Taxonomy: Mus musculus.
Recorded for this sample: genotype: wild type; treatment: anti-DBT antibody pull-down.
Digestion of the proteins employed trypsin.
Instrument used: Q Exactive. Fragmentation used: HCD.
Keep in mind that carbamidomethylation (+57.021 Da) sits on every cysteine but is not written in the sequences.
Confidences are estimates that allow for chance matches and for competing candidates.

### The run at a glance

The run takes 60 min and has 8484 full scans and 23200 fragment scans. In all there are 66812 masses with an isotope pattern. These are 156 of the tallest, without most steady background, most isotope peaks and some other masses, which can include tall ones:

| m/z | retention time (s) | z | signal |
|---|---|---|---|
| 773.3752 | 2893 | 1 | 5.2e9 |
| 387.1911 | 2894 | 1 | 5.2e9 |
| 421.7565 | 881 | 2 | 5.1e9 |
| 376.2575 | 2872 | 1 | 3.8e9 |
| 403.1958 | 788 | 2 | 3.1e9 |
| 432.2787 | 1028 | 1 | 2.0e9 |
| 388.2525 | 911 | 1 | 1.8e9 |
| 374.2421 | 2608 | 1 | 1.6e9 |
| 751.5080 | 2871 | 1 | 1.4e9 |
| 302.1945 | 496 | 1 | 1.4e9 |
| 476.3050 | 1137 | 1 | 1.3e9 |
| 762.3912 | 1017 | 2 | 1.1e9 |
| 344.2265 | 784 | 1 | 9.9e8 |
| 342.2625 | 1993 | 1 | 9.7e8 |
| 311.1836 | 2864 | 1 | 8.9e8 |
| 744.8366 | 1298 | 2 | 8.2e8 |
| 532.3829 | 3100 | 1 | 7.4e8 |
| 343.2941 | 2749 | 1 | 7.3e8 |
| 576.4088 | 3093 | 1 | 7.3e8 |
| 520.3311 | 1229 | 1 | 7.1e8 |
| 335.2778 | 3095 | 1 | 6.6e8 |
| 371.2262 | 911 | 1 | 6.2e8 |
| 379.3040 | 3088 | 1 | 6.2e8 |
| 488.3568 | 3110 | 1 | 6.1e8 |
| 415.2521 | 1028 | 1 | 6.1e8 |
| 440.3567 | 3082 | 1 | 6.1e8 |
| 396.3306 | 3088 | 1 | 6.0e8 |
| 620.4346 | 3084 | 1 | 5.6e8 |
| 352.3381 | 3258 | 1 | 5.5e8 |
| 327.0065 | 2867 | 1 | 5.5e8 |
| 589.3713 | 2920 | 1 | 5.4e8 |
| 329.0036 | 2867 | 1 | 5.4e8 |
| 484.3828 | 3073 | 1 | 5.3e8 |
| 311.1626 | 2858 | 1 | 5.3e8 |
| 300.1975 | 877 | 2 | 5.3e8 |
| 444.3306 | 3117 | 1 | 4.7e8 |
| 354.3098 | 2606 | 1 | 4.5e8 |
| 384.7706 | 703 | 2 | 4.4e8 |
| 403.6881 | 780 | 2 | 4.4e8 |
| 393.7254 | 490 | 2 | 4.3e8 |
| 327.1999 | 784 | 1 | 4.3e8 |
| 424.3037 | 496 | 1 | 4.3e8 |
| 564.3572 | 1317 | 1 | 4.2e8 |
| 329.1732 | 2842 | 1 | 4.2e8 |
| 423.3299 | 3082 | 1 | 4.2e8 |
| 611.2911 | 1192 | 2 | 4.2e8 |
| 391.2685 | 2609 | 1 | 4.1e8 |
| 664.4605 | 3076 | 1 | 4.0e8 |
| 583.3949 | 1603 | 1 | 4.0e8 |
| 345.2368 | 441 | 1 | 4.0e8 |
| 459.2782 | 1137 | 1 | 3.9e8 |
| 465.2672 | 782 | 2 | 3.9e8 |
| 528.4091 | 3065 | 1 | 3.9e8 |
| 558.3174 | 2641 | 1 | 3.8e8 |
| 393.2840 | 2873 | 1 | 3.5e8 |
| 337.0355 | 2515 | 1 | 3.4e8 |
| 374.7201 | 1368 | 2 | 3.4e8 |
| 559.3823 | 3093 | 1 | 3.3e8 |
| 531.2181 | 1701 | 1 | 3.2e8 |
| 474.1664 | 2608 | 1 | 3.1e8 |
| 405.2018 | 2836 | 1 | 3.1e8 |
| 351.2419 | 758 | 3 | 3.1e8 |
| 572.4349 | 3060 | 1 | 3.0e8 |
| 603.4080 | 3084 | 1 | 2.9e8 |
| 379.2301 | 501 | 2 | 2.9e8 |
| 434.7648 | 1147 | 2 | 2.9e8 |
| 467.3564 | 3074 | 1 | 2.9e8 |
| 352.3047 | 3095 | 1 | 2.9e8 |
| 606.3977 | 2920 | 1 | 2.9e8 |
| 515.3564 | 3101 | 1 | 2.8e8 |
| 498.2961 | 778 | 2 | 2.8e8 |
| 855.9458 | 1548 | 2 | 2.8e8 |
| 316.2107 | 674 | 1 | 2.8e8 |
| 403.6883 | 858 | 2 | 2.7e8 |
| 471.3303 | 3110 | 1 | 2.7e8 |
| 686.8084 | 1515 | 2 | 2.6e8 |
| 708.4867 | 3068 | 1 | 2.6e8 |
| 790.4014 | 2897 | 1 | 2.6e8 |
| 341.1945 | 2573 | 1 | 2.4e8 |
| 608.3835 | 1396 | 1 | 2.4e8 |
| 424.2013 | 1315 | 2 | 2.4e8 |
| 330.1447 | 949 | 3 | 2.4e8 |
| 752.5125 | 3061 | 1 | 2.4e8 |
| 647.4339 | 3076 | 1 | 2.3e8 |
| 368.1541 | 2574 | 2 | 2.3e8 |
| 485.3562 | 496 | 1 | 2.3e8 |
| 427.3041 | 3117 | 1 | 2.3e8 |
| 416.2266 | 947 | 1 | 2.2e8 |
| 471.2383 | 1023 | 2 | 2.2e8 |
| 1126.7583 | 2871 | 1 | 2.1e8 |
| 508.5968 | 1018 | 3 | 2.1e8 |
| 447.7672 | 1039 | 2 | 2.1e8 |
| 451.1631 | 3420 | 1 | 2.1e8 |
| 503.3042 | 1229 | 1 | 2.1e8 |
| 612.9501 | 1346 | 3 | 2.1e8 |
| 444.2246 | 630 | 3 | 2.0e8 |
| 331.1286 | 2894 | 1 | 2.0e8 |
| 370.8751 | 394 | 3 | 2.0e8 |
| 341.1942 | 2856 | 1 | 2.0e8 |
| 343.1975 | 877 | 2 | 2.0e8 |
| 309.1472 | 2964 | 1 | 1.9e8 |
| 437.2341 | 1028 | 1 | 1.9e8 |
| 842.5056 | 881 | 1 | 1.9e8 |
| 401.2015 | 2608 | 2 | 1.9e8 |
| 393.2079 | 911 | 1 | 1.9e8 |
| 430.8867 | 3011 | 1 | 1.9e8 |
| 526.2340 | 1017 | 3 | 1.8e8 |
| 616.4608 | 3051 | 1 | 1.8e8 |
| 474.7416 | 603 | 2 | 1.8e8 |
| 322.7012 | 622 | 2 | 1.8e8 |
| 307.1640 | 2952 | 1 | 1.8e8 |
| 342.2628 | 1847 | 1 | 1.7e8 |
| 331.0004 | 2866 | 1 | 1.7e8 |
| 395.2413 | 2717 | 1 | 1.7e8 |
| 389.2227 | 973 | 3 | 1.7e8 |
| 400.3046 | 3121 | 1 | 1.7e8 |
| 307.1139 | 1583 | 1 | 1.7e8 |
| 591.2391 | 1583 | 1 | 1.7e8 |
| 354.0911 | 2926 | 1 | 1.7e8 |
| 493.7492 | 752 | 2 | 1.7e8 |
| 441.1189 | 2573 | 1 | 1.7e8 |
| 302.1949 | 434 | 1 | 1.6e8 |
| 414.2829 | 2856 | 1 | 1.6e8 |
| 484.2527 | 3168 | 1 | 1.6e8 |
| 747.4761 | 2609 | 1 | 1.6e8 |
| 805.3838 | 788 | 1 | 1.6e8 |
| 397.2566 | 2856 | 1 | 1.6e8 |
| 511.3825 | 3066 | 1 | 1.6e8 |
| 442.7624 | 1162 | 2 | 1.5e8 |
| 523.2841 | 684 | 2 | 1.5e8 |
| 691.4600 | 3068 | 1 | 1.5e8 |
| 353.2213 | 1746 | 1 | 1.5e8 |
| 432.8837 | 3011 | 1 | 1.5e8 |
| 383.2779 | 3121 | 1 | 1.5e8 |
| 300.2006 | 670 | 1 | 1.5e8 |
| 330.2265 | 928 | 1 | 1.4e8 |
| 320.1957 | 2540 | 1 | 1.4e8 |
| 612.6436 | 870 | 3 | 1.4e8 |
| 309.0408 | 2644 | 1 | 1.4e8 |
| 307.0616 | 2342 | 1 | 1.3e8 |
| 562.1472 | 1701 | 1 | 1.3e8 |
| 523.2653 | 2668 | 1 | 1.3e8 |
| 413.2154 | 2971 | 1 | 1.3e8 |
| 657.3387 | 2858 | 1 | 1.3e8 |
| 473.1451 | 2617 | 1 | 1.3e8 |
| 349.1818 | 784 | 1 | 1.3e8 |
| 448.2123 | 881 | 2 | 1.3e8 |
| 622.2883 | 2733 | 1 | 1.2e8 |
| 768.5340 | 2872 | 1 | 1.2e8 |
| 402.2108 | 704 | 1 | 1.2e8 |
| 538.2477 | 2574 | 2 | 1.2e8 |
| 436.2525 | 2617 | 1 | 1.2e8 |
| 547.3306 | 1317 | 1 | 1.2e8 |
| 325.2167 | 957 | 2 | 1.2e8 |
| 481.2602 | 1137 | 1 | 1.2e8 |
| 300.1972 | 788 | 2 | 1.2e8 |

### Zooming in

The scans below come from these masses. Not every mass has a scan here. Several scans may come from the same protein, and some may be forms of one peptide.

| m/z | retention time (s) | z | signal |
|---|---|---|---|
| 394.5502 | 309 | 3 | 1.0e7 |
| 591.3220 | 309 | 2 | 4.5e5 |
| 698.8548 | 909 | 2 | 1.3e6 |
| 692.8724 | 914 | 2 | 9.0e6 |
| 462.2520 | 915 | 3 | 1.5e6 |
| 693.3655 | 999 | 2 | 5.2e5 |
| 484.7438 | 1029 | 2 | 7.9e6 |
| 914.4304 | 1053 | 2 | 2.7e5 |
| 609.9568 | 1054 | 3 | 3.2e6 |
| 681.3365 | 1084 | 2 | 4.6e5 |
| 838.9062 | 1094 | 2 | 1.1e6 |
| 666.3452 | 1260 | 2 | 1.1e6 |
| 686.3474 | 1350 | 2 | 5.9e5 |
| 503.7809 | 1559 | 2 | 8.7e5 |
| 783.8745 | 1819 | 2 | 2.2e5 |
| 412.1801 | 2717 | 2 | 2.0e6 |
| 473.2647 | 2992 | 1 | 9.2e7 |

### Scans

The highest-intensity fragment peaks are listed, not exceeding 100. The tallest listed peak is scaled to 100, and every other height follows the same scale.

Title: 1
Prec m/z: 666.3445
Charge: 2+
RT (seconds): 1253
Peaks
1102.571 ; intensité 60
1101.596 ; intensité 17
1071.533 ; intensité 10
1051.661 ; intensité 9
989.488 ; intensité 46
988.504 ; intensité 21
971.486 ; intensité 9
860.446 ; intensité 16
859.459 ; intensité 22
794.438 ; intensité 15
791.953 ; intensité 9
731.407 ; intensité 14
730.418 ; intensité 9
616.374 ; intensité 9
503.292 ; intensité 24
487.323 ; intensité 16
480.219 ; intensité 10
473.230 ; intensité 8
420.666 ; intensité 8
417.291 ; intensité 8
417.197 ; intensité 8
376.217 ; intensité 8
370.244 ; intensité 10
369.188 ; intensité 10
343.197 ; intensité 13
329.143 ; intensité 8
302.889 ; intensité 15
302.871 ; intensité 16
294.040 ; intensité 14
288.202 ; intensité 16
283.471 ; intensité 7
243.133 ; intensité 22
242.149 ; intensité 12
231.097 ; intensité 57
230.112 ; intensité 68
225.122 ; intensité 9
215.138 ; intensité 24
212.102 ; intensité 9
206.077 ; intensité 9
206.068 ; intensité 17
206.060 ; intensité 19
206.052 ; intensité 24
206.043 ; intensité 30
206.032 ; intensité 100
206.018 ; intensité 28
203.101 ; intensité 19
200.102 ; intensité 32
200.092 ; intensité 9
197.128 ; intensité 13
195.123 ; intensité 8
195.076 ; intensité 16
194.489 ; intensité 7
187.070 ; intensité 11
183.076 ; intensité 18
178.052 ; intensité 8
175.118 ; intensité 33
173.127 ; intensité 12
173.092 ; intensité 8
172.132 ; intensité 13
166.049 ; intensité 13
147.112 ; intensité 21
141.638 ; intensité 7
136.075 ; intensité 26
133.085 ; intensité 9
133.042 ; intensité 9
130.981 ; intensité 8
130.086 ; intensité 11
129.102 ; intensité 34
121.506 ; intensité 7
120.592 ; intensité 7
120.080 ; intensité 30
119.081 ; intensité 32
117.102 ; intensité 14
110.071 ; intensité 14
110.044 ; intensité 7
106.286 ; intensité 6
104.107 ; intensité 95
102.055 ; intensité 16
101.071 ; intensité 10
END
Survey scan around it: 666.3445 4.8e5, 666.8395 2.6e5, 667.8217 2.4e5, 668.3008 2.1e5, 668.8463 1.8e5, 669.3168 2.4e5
Peak annotations: y1 +R 175.118, y2 +L 288.202, y4 +SQ 503.292, y5 +I 616.374, y6 +N[+0.9840] 731.407, y7 +E 860.446, y8 +E 989.488, y9 +L 1102.571, b2 +TQ 230.112, b3 +L 343.197, y8-H2O 971.486, b2-H2O 212.102, immonium Q 101.071, immonium E 102.055
Interpretation: TQLEEN[+0.9840]ISQLR (high, 95%)
Protein: MICOS complex subunit Mic26 (Apoo, Q9DCZ4)

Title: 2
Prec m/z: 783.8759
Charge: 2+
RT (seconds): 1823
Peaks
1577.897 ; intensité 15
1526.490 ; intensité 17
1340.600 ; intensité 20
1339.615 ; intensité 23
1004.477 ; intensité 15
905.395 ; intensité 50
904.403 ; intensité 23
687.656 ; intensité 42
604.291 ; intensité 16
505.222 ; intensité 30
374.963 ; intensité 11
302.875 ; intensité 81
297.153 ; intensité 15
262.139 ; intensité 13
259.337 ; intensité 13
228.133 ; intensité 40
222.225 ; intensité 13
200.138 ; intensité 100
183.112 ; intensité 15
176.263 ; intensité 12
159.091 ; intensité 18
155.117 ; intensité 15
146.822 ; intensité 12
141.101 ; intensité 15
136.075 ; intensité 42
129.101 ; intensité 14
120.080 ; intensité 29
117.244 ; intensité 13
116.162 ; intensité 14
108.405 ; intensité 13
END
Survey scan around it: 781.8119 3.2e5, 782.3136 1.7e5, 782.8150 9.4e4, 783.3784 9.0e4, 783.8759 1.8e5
Peak annotations: y2 +DK 262.139, y5 +GGQ[+0.9840] 505.222, y6 +V 604.291, y8 +WD 905.395, y12 1339.615, b2 +NI 228.133, y1-H2O 129.101, b3-H2O 297.153, a2 200.138, immonium F 120.080, immonium W 159.091
Interpretation: NISFTVWDVGGQ[+0.9840]DK (high, 85%)
Protein: ADP-ribosylation factor 1 (Arf1, P84078) (or a close relative)

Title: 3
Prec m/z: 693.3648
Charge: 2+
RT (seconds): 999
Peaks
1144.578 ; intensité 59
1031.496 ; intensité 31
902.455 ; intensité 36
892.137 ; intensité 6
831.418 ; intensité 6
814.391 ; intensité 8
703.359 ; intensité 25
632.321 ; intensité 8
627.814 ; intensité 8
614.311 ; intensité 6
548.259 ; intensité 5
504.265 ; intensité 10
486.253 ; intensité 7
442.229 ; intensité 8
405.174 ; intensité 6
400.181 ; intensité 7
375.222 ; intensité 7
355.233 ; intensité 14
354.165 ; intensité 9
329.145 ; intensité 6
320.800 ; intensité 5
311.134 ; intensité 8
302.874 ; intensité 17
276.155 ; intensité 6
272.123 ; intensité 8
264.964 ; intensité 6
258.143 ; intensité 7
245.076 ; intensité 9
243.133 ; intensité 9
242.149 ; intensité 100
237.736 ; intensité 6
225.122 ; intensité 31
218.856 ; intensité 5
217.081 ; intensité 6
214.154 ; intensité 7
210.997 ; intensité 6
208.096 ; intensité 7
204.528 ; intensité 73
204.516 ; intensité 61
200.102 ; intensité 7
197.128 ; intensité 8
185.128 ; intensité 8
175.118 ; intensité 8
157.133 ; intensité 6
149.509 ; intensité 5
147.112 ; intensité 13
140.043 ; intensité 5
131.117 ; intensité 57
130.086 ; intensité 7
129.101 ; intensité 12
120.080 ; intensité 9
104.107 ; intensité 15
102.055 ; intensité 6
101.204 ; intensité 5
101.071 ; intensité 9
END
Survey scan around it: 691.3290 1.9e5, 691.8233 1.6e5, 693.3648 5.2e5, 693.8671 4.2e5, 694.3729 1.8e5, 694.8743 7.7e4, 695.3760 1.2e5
Peak annotations: y1 +K 147.112, y2 +Q[+0.9840] 276.155, y3 +V 375.222, y4 +E 504.265, y5 +Q 632.321, y6 +A 703.359, y7 +Q 831.418, y8 +A 902.455, y9 +E 1031.496, y10 +L 1144.578, b2 +LQ 242.149, b3 +L 355.233, y1-H2O 129.101, y1-NH3 130.086, y2-H2O 258.143, y4-H2O 486.253, y5-H2O 614.311, y7-NH3 814.391, y11-H2O++ 627.814, b2-NH3 225.122, a2 214.154, int. AQ 200.102, int. LE 243.133, int. EAQ-H2O 311.134, int. EAQ 329.145, int. EAQA 400.181, int. QLEA 442.229, immonium Q 101.071, immonium E 102.055
Interpretation: LQLEAQAQEVQ[+0.9840]K (very high, 99%)
Protein: Small ribosomal subunit protein mS26 (Mrps26, Q80ZS3)

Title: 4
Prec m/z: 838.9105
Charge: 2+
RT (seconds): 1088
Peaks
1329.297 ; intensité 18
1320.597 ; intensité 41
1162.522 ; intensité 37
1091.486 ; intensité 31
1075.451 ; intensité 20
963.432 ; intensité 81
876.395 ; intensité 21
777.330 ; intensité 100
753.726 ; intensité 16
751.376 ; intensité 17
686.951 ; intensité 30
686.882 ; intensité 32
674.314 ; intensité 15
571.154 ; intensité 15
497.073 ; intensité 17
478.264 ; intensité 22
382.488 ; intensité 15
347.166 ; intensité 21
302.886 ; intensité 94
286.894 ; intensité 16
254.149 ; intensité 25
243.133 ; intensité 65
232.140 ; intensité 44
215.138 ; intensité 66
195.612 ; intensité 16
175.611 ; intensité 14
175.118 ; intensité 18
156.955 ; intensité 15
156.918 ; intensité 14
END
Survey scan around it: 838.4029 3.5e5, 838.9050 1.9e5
Peak annotations: no assignments
Interpretation: no confident match

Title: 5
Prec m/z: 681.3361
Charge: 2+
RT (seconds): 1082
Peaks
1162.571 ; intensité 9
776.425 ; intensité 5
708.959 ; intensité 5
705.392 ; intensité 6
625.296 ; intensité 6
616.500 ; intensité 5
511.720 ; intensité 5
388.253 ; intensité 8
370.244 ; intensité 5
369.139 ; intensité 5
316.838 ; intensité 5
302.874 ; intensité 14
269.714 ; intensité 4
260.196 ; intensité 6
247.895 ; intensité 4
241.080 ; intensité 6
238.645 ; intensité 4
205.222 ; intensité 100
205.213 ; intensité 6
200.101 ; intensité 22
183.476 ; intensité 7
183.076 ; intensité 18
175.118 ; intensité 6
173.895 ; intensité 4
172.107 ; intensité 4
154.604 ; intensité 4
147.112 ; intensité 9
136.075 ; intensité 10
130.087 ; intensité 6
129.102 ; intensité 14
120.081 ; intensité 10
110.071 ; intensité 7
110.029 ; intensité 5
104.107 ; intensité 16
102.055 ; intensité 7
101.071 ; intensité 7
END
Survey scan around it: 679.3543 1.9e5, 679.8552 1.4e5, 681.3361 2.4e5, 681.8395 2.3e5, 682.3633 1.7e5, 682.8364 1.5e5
Peak annotations: y1 +K 147.112, y2 +L 260.196, y3 +Q 388.253, y5 +W[+31.9898]V 705.392, y6 +A 776.425, y9 +EEQ 1162.571, b2 +AQ 200.101, y1-H2O 129.102, y1-NH3 130.087, y3-H2O 370.244, b2-NH3 183.076, a2 172.107, immonium Q 101.071, immonium E 102.055
Interpretation: AQEEQAW[+31.9898]VQLK (high, 90%)
Protein: Small ribosomal subunit protein mS26 (Mrps26, Q80ZS3)

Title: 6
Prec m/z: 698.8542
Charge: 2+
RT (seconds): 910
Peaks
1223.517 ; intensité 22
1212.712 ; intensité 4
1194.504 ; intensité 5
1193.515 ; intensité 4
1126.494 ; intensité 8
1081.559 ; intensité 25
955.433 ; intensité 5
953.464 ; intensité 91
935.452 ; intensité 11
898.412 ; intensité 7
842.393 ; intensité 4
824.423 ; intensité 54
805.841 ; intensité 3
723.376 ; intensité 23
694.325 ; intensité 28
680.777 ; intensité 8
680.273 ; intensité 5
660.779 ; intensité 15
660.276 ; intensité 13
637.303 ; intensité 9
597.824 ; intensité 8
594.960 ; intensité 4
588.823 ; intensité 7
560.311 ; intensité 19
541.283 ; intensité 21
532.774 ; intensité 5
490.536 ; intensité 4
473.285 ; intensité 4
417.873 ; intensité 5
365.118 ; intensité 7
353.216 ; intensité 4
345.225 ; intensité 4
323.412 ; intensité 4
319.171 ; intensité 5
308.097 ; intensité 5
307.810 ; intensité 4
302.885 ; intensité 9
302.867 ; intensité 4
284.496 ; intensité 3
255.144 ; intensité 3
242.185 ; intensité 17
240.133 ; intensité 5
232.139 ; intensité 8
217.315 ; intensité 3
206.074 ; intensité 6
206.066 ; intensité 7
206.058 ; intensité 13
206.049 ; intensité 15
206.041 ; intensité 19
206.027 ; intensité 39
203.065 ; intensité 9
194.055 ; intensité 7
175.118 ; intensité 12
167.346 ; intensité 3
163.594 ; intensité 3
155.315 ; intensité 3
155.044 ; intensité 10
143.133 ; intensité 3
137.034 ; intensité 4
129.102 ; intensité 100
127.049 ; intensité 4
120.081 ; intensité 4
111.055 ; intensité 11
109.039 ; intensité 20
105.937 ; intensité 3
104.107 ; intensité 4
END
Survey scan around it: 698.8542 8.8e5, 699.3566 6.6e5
Peak annotations: y1 +R 175.118, y2 +G 232.139, y3 +L 345.225, y4 +Q 473.285, y5 +S 560.311, y6 +Y 723.376, y7 +T 824.423, y8 +E 953.464, y9 +K 1081.559, y9++ 541.283, y10++ +L 597.824, b2 +SD 203.065, y8-H2O 935.452, y9-NH3++ 532.774, y10-H2O++ 588.823
Interpretation: SDLKETYSQLGR (very high, 99%)
Protein: Myosin regulatory light chain 2, atrial isoform (Myl7, Q9QVP4)

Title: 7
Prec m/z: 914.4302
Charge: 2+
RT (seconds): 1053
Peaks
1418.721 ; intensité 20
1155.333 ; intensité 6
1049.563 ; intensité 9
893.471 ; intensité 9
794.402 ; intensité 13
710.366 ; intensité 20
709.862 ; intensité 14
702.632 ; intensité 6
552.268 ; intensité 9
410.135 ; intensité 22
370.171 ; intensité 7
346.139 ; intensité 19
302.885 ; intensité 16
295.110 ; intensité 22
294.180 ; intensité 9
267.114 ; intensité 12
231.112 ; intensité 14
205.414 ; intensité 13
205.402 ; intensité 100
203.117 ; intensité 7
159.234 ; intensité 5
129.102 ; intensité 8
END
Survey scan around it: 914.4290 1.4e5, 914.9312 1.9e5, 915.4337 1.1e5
Peak annotations: y2 +FK 294.180, y4 +EE 552.268, y6 +NK 794.402, y7 +V 893.471, y9 +GV 1049.563, y13 1418.721, y13++ 709.862, b2 +M[+15.9949]F 295.110, b3 +D 410.135, y1-H2O 129.102, b2-CH4SO 231.112, b3-CH4SO 346.139, a2 267.114, int. PSGQ 370.171, y13++ isotope 710.366
Interpretation: M[+15.9949]FDPSGQGVVNKEEFK (high, 90%)
Protein: Myosin regulatory light chain 2, atrial isoform (Myl7, Q9QVP4)

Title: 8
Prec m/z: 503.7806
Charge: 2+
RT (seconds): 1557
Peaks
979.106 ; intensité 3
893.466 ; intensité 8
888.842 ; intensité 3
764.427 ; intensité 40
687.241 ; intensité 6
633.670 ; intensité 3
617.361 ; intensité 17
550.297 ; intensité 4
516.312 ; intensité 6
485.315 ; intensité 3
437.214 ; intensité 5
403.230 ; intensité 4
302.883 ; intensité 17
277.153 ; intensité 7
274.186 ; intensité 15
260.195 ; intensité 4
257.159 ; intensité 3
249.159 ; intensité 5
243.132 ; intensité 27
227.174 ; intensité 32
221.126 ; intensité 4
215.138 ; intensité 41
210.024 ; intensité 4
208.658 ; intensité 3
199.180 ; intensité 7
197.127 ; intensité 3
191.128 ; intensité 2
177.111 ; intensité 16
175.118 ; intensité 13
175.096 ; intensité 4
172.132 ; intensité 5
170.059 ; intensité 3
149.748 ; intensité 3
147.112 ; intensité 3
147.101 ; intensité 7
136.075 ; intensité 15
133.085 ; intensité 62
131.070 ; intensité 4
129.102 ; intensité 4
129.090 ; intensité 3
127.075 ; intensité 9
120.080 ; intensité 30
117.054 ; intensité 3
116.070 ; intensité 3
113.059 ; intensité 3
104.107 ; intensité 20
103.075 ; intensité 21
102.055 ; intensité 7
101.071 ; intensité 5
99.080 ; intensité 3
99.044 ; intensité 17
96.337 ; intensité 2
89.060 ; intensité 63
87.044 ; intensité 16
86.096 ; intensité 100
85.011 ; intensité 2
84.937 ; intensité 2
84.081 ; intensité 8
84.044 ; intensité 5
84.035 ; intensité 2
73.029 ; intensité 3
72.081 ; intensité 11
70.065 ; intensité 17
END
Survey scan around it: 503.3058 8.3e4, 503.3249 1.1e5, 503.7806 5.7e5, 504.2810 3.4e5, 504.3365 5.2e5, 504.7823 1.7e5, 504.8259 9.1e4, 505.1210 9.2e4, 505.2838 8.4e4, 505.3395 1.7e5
Peak annotations: y1 +R 175.118, y2 +V 274.186, y3 +E 403.230, y4 +L 516.312, y5 +T 617.361, y6 +F 764.427, y7 +E 893.466, b2 +LE 243.132, y2-NH3 257.159, a2 215.138, immonium V 72.081, immonium E-H2O 84.044, immonium L/I 86.096, immonium E 102.055, immonium F 120.080
Interpretation: LEFTLEVR (very high, 99%)
Protein: Small ribosomal subunit protein mS26 (Mrps26, Q80ZS3)

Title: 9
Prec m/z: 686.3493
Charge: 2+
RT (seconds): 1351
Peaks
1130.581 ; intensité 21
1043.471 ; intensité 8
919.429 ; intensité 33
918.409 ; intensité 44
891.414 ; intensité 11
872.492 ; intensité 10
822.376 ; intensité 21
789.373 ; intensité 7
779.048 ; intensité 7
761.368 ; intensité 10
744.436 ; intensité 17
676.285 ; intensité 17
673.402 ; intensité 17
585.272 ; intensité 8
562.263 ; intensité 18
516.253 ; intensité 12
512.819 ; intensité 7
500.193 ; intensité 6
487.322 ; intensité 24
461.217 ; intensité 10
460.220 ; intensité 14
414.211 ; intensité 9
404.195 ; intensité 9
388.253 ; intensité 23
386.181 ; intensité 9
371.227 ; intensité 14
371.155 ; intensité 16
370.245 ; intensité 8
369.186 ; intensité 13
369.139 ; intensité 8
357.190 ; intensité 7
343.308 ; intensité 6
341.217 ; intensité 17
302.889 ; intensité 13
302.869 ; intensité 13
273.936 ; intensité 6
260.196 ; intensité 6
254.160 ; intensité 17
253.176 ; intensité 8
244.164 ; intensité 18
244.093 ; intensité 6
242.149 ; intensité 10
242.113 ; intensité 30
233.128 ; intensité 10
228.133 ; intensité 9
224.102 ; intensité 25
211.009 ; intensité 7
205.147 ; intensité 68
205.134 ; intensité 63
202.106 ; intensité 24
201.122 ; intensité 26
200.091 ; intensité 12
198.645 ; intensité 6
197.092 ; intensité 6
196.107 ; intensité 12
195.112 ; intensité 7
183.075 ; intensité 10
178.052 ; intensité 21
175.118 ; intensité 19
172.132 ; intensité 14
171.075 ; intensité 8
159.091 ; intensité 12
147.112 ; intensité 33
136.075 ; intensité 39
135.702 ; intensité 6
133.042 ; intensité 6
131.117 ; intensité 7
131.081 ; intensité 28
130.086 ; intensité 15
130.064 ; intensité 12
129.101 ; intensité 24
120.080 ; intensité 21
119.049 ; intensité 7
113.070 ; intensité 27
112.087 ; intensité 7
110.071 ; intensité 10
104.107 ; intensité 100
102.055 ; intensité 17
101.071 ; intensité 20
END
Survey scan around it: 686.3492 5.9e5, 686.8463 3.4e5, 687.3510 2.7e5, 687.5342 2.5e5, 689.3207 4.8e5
Compared with scan 5, this peptide measures about 10.03 Da heavier. Shared peaks include that scan's y1, y2 and y3.
Peak annotations: y1 +K 147.112, y2 +L 260.196, y3 +Q 388.253, y4 +V 487.322, y5 +W 673.402, y6 +A 744.436, y7 +Q 872.492, y9 +EE 1130.581, b2 +[+42.0106]-AQ 242.113, b3 +E 371.155, b4 +E 500.193, y1-H2O 129.101, y1-NH3 130.086, y3-H2O 370.245, y3-NH3 371.227, b2-H2O 224.102, int. VQL 341.217, int. AWV 357.190, int. QAW 386.181, int. WVQ 414.211, immonium Q 101.071, immonium E 102.055, immonium W 159.091
Interpretation: [+42.0106]-AQEEQAWVQLK (high, 90%)
Protein: Small ribosomal subunit protein mS26 (Mrps26, Q80ZS3)

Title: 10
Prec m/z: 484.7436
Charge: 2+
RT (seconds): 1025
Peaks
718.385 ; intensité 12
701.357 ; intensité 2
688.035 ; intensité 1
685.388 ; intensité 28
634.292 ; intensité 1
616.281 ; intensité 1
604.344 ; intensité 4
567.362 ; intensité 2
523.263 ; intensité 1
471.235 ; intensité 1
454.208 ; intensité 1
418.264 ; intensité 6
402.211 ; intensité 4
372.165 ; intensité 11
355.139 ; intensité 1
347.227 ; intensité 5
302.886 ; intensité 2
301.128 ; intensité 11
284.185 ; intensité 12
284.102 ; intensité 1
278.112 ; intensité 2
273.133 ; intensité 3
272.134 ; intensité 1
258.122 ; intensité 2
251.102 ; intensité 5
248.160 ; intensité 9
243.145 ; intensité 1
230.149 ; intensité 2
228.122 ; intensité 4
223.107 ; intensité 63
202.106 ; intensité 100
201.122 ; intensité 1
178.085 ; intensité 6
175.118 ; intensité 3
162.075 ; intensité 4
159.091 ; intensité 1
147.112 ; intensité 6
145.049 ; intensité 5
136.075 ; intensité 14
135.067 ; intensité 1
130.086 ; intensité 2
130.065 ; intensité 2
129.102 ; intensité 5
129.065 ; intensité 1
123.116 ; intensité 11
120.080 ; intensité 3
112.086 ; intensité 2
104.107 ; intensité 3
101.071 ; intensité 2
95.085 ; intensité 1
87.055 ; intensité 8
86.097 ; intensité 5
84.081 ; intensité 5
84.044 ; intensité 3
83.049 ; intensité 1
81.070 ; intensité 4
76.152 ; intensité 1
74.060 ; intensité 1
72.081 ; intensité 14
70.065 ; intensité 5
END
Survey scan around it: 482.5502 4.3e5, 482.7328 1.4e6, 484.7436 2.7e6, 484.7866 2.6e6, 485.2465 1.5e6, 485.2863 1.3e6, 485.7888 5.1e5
Peak annotations: y1 +K 147.112, y2 +T 248.160, y3 +V 347.227, y4 +A 418.264, y5 +W 604.344, y6 +N 718.385, b2 +SY 251.102, y1-H2O 129.102, y1-NH3 130.086, y2-H2O 230.149, y4-NH3++ 201.122, y6-NH3 701.357, a2 223.107, int. NWA 372.165, int. NWAV 471.235, immonium V 72.081, immonium T 74.060, immonium K-NH3 84.081, immonium N 87.055, immonium Y 136.075, immonium W 159.091
Interpretation: SYNWAVTK (very high, 99%)
Protein: Small ribosomal subunit protein mS26 (Mrps26, Q80ZS3)

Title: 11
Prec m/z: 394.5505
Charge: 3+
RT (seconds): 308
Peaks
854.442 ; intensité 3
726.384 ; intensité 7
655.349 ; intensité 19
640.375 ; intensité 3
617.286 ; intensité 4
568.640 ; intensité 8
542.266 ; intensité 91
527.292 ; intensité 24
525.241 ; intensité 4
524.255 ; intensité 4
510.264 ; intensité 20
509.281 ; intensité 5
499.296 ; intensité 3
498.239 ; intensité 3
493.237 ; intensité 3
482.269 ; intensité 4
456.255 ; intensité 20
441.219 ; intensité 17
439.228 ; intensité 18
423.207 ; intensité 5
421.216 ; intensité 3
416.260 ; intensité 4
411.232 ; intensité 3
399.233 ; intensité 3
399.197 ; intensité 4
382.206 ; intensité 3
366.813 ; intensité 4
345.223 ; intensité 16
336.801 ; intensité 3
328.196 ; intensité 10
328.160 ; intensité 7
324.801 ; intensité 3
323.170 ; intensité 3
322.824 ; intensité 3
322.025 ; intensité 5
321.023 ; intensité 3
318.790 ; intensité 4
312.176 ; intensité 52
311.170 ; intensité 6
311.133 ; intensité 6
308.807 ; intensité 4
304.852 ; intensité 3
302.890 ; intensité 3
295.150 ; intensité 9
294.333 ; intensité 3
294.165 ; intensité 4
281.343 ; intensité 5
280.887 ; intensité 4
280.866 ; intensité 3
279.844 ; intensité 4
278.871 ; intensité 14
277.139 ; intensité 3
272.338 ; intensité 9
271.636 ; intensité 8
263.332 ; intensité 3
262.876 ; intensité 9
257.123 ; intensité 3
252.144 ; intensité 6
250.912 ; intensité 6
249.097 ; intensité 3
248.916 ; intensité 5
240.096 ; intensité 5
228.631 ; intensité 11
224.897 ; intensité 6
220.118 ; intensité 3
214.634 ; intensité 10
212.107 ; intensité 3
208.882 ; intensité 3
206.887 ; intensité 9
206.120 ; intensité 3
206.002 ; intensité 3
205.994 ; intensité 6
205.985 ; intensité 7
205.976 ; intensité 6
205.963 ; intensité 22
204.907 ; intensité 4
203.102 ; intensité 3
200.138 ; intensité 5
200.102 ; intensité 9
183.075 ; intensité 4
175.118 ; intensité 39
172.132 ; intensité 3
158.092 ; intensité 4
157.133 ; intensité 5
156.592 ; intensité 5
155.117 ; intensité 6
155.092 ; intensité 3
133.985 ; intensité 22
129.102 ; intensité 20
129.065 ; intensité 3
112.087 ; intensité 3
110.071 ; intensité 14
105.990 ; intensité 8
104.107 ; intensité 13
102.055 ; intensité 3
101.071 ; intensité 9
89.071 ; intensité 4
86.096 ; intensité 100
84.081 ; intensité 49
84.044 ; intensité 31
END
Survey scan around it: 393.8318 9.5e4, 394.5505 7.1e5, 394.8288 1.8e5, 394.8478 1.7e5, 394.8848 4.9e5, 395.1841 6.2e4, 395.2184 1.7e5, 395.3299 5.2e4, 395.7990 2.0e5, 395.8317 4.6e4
Peak annotations: y1 +R 175.118, y2 +H 312.176, y2++ 156.592, y3 +E 441.219, y4 +T 542.266, y4++ 271.636, y5 +I 655.349, y6 +A 726.384, y7 +Q 854.442, b2 +KA 200.138, b3 +Q 328.196, b4 +Q 456.255, b4++ 228.631, b5 +A 527.292, b6 +I 640.375, y1-NH3 158.092, y2-H2O 294.165, y2-NH3 295.150, y3-H2O 423.207, y3-H2O++ 212.107, y4-H2O 524.255, y4-NH3 525.241, b3-NH3 311.170, b4-NH3 439.228, b4-NH3++ 220.118, b5-H2O 509.281, b5-NH3 510.264, a5 499.296, int. AQ 200.102, int. QQ 257.123, int. AQQ 328.160, int. AQQA 399.197, immonium E-H2O 84.044, immonium K-NH3 84.081, immonium L/I 86.096, immonium Q 101.071, immonium E 102.055, immonium H 110.071, immonium R-NH3 112.087
Interpretation: KAQQAITEHR (very high, 99%)
Protein: Small ribosomal subunit protein mS26 (Mrps26, Q80ZS3)

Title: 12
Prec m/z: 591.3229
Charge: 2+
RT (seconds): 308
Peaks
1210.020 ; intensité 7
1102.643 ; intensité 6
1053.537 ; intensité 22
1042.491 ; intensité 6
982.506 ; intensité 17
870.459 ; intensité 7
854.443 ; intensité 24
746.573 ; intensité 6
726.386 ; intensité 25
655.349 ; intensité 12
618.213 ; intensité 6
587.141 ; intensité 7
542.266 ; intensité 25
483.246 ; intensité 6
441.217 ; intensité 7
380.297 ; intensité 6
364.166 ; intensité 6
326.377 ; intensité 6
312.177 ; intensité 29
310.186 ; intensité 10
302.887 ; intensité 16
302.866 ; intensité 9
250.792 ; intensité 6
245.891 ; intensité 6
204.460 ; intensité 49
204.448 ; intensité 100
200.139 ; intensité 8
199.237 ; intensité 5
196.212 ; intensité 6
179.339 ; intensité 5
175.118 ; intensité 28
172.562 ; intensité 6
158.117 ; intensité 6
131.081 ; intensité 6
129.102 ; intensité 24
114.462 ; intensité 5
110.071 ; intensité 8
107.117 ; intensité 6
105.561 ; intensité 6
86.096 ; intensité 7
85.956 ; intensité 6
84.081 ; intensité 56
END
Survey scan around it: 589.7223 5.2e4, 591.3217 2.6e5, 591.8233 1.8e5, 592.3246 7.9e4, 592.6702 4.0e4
The same neutral mass as scan 11, at another charge and at about the same time. Shared peaks include that scan's b2, y1, y2, y3, y4, y5, y6 and y7.
Peak annotations: y1 +R 175.118, y2 +H 312.177, y3 +E 441.217, y4 +T 542.266, y5 +I 655.349, y6 +A 726.386, y7 +Q 854.443, y8 +Q 982.506, y9 +A 1053.537, b2 +KA 200.139, b8 870.459, y8-NH3++ 483.246, b3-H2O 310.186, immonium K-NH3 84.081, immonium L/I 86.096, immonium H 110.071
Interpretation: KAQQAITEHR (very high, 99%)
Protein: Small ribosomal subunit protein mS26 (Mrps26, Q80ZS3)

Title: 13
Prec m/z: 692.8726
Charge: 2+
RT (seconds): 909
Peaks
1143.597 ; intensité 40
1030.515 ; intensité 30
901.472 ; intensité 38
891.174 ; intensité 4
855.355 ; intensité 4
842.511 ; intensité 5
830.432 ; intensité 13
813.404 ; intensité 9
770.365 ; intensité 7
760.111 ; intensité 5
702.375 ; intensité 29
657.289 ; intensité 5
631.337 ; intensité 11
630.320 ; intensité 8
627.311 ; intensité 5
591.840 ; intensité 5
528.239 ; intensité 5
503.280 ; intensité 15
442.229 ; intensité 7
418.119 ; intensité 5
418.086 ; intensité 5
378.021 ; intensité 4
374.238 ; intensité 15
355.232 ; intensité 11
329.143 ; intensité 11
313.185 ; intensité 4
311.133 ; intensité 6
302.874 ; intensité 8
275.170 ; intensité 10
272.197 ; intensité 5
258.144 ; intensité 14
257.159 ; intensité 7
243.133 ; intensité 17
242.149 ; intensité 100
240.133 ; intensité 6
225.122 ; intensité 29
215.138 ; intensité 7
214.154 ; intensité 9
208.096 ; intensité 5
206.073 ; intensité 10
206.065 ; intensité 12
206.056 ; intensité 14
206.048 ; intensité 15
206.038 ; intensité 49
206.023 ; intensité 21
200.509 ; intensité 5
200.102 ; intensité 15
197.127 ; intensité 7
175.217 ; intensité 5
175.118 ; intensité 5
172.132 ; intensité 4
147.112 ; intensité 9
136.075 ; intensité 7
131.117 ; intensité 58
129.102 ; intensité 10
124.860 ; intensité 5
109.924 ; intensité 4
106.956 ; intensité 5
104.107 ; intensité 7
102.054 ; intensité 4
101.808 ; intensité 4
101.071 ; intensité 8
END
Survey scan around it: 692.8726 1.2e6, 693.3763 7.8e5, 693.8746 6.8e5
Relative to scan 3, the neutral mass is about 0.98 Da lighter. The peaks in common include scan 3's b2, b3 and y1. Moved by the same mass: scan 3's y2 to 275.170, y3 to 374.238, y4 to 503.280, y5 to 631.337, y6 to 702.375.
Peak annotations: y1 +K 147.112, y2 +Q 275.170, y3 +V 374.238, y4 +E 503.280, y5 +Q 631.337, y6 +A 702.375, y7 +Q 830.432, y8 +A 901.472, y9 +E 1030.515, y10 +L 1143.597, b2 +LQ 242.149, b3 +L 355.232, y1-H2O 129.102, y2-H2O 257.159, y2-NH3 258.144, y7-NH3 813.404, y8-H2O++ 442.229, b2-NH3 225.122, a2 214.154, int. AQ 200.102, int. LE-CO 215.138, int. LE 243.133, int. EAQ-H2O 311.133, int. EAQ 329.143, immonium Q 101.071, immonium E 102.054
Interpretation: LQLEAQAQEVQK (very high, 99%)
Protein: Small ribosomal subunit protein mS26 (Mrps26, Q80ZS3)

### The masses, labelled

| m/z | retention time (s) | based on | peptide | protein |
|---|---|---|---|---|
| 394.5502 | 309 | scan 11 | KAQQAITEHR | Mrps26 |
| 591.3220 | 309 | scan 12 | KAQQAITEHR | Mrps26 |
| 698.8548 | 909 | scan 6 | SDLKETYSQLGR | Myl7 |
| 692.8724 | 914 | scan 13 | LQLEAQAQEVQK | Mrps26 |
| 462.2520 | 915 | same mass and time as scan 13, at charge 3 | LQLEAQAQEVQK | Mrps26 |
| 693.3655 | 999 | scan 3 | LQLEAQAQEVQ[+0.9840]K | Mrps26 |
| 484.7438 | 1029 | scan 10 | SYNWAVTK | Mrps26 |
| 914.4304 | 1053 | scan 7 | M[+15.9949]FDPSGQGVVNKEEFK | Myl7 |
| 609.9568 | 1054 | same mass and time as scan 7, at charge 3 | M[+15.9949]FDPSGQGVVNKEEFK | Myl7 |
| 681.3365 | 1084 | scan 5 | AQEEQAW[+31.9898]VQLK | Mrps26 |
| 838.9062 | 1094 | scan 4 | unknown | - |
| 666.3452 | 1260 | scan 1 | TQLEEN[+0.9840]ISQLR | Apoo |
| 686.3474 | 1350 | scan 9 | [+42.0106]-AQEEQAWVQLK | Mrps26 |
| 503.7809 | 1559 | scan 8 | LEFTLEVR | Mrps26 |
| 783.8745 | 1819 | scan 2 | NISFTVWDVGGQ[+0.9840]DK | Arf1 (or a close relative) |
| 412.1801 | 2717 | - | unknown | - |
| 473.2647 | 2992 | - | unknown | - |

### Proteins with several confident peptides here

- Scans 3, 5, 8, 9, 10, 11, 12 and 13: 5 peptides of Small ribosomal subunit protein mS26 (Mrps26, Q80ZS3). These scans cover residues 72-79, 94-103, 124-135, 143-153 and 186-193 of its 200 residues.
- Scans 6 and 7: 2 peptides of Myosin regulatory light chain 2, atrial isoform (Myl7, Q9QVP4). These scans cover residues 55-66 and 113-128 of its 175 residues.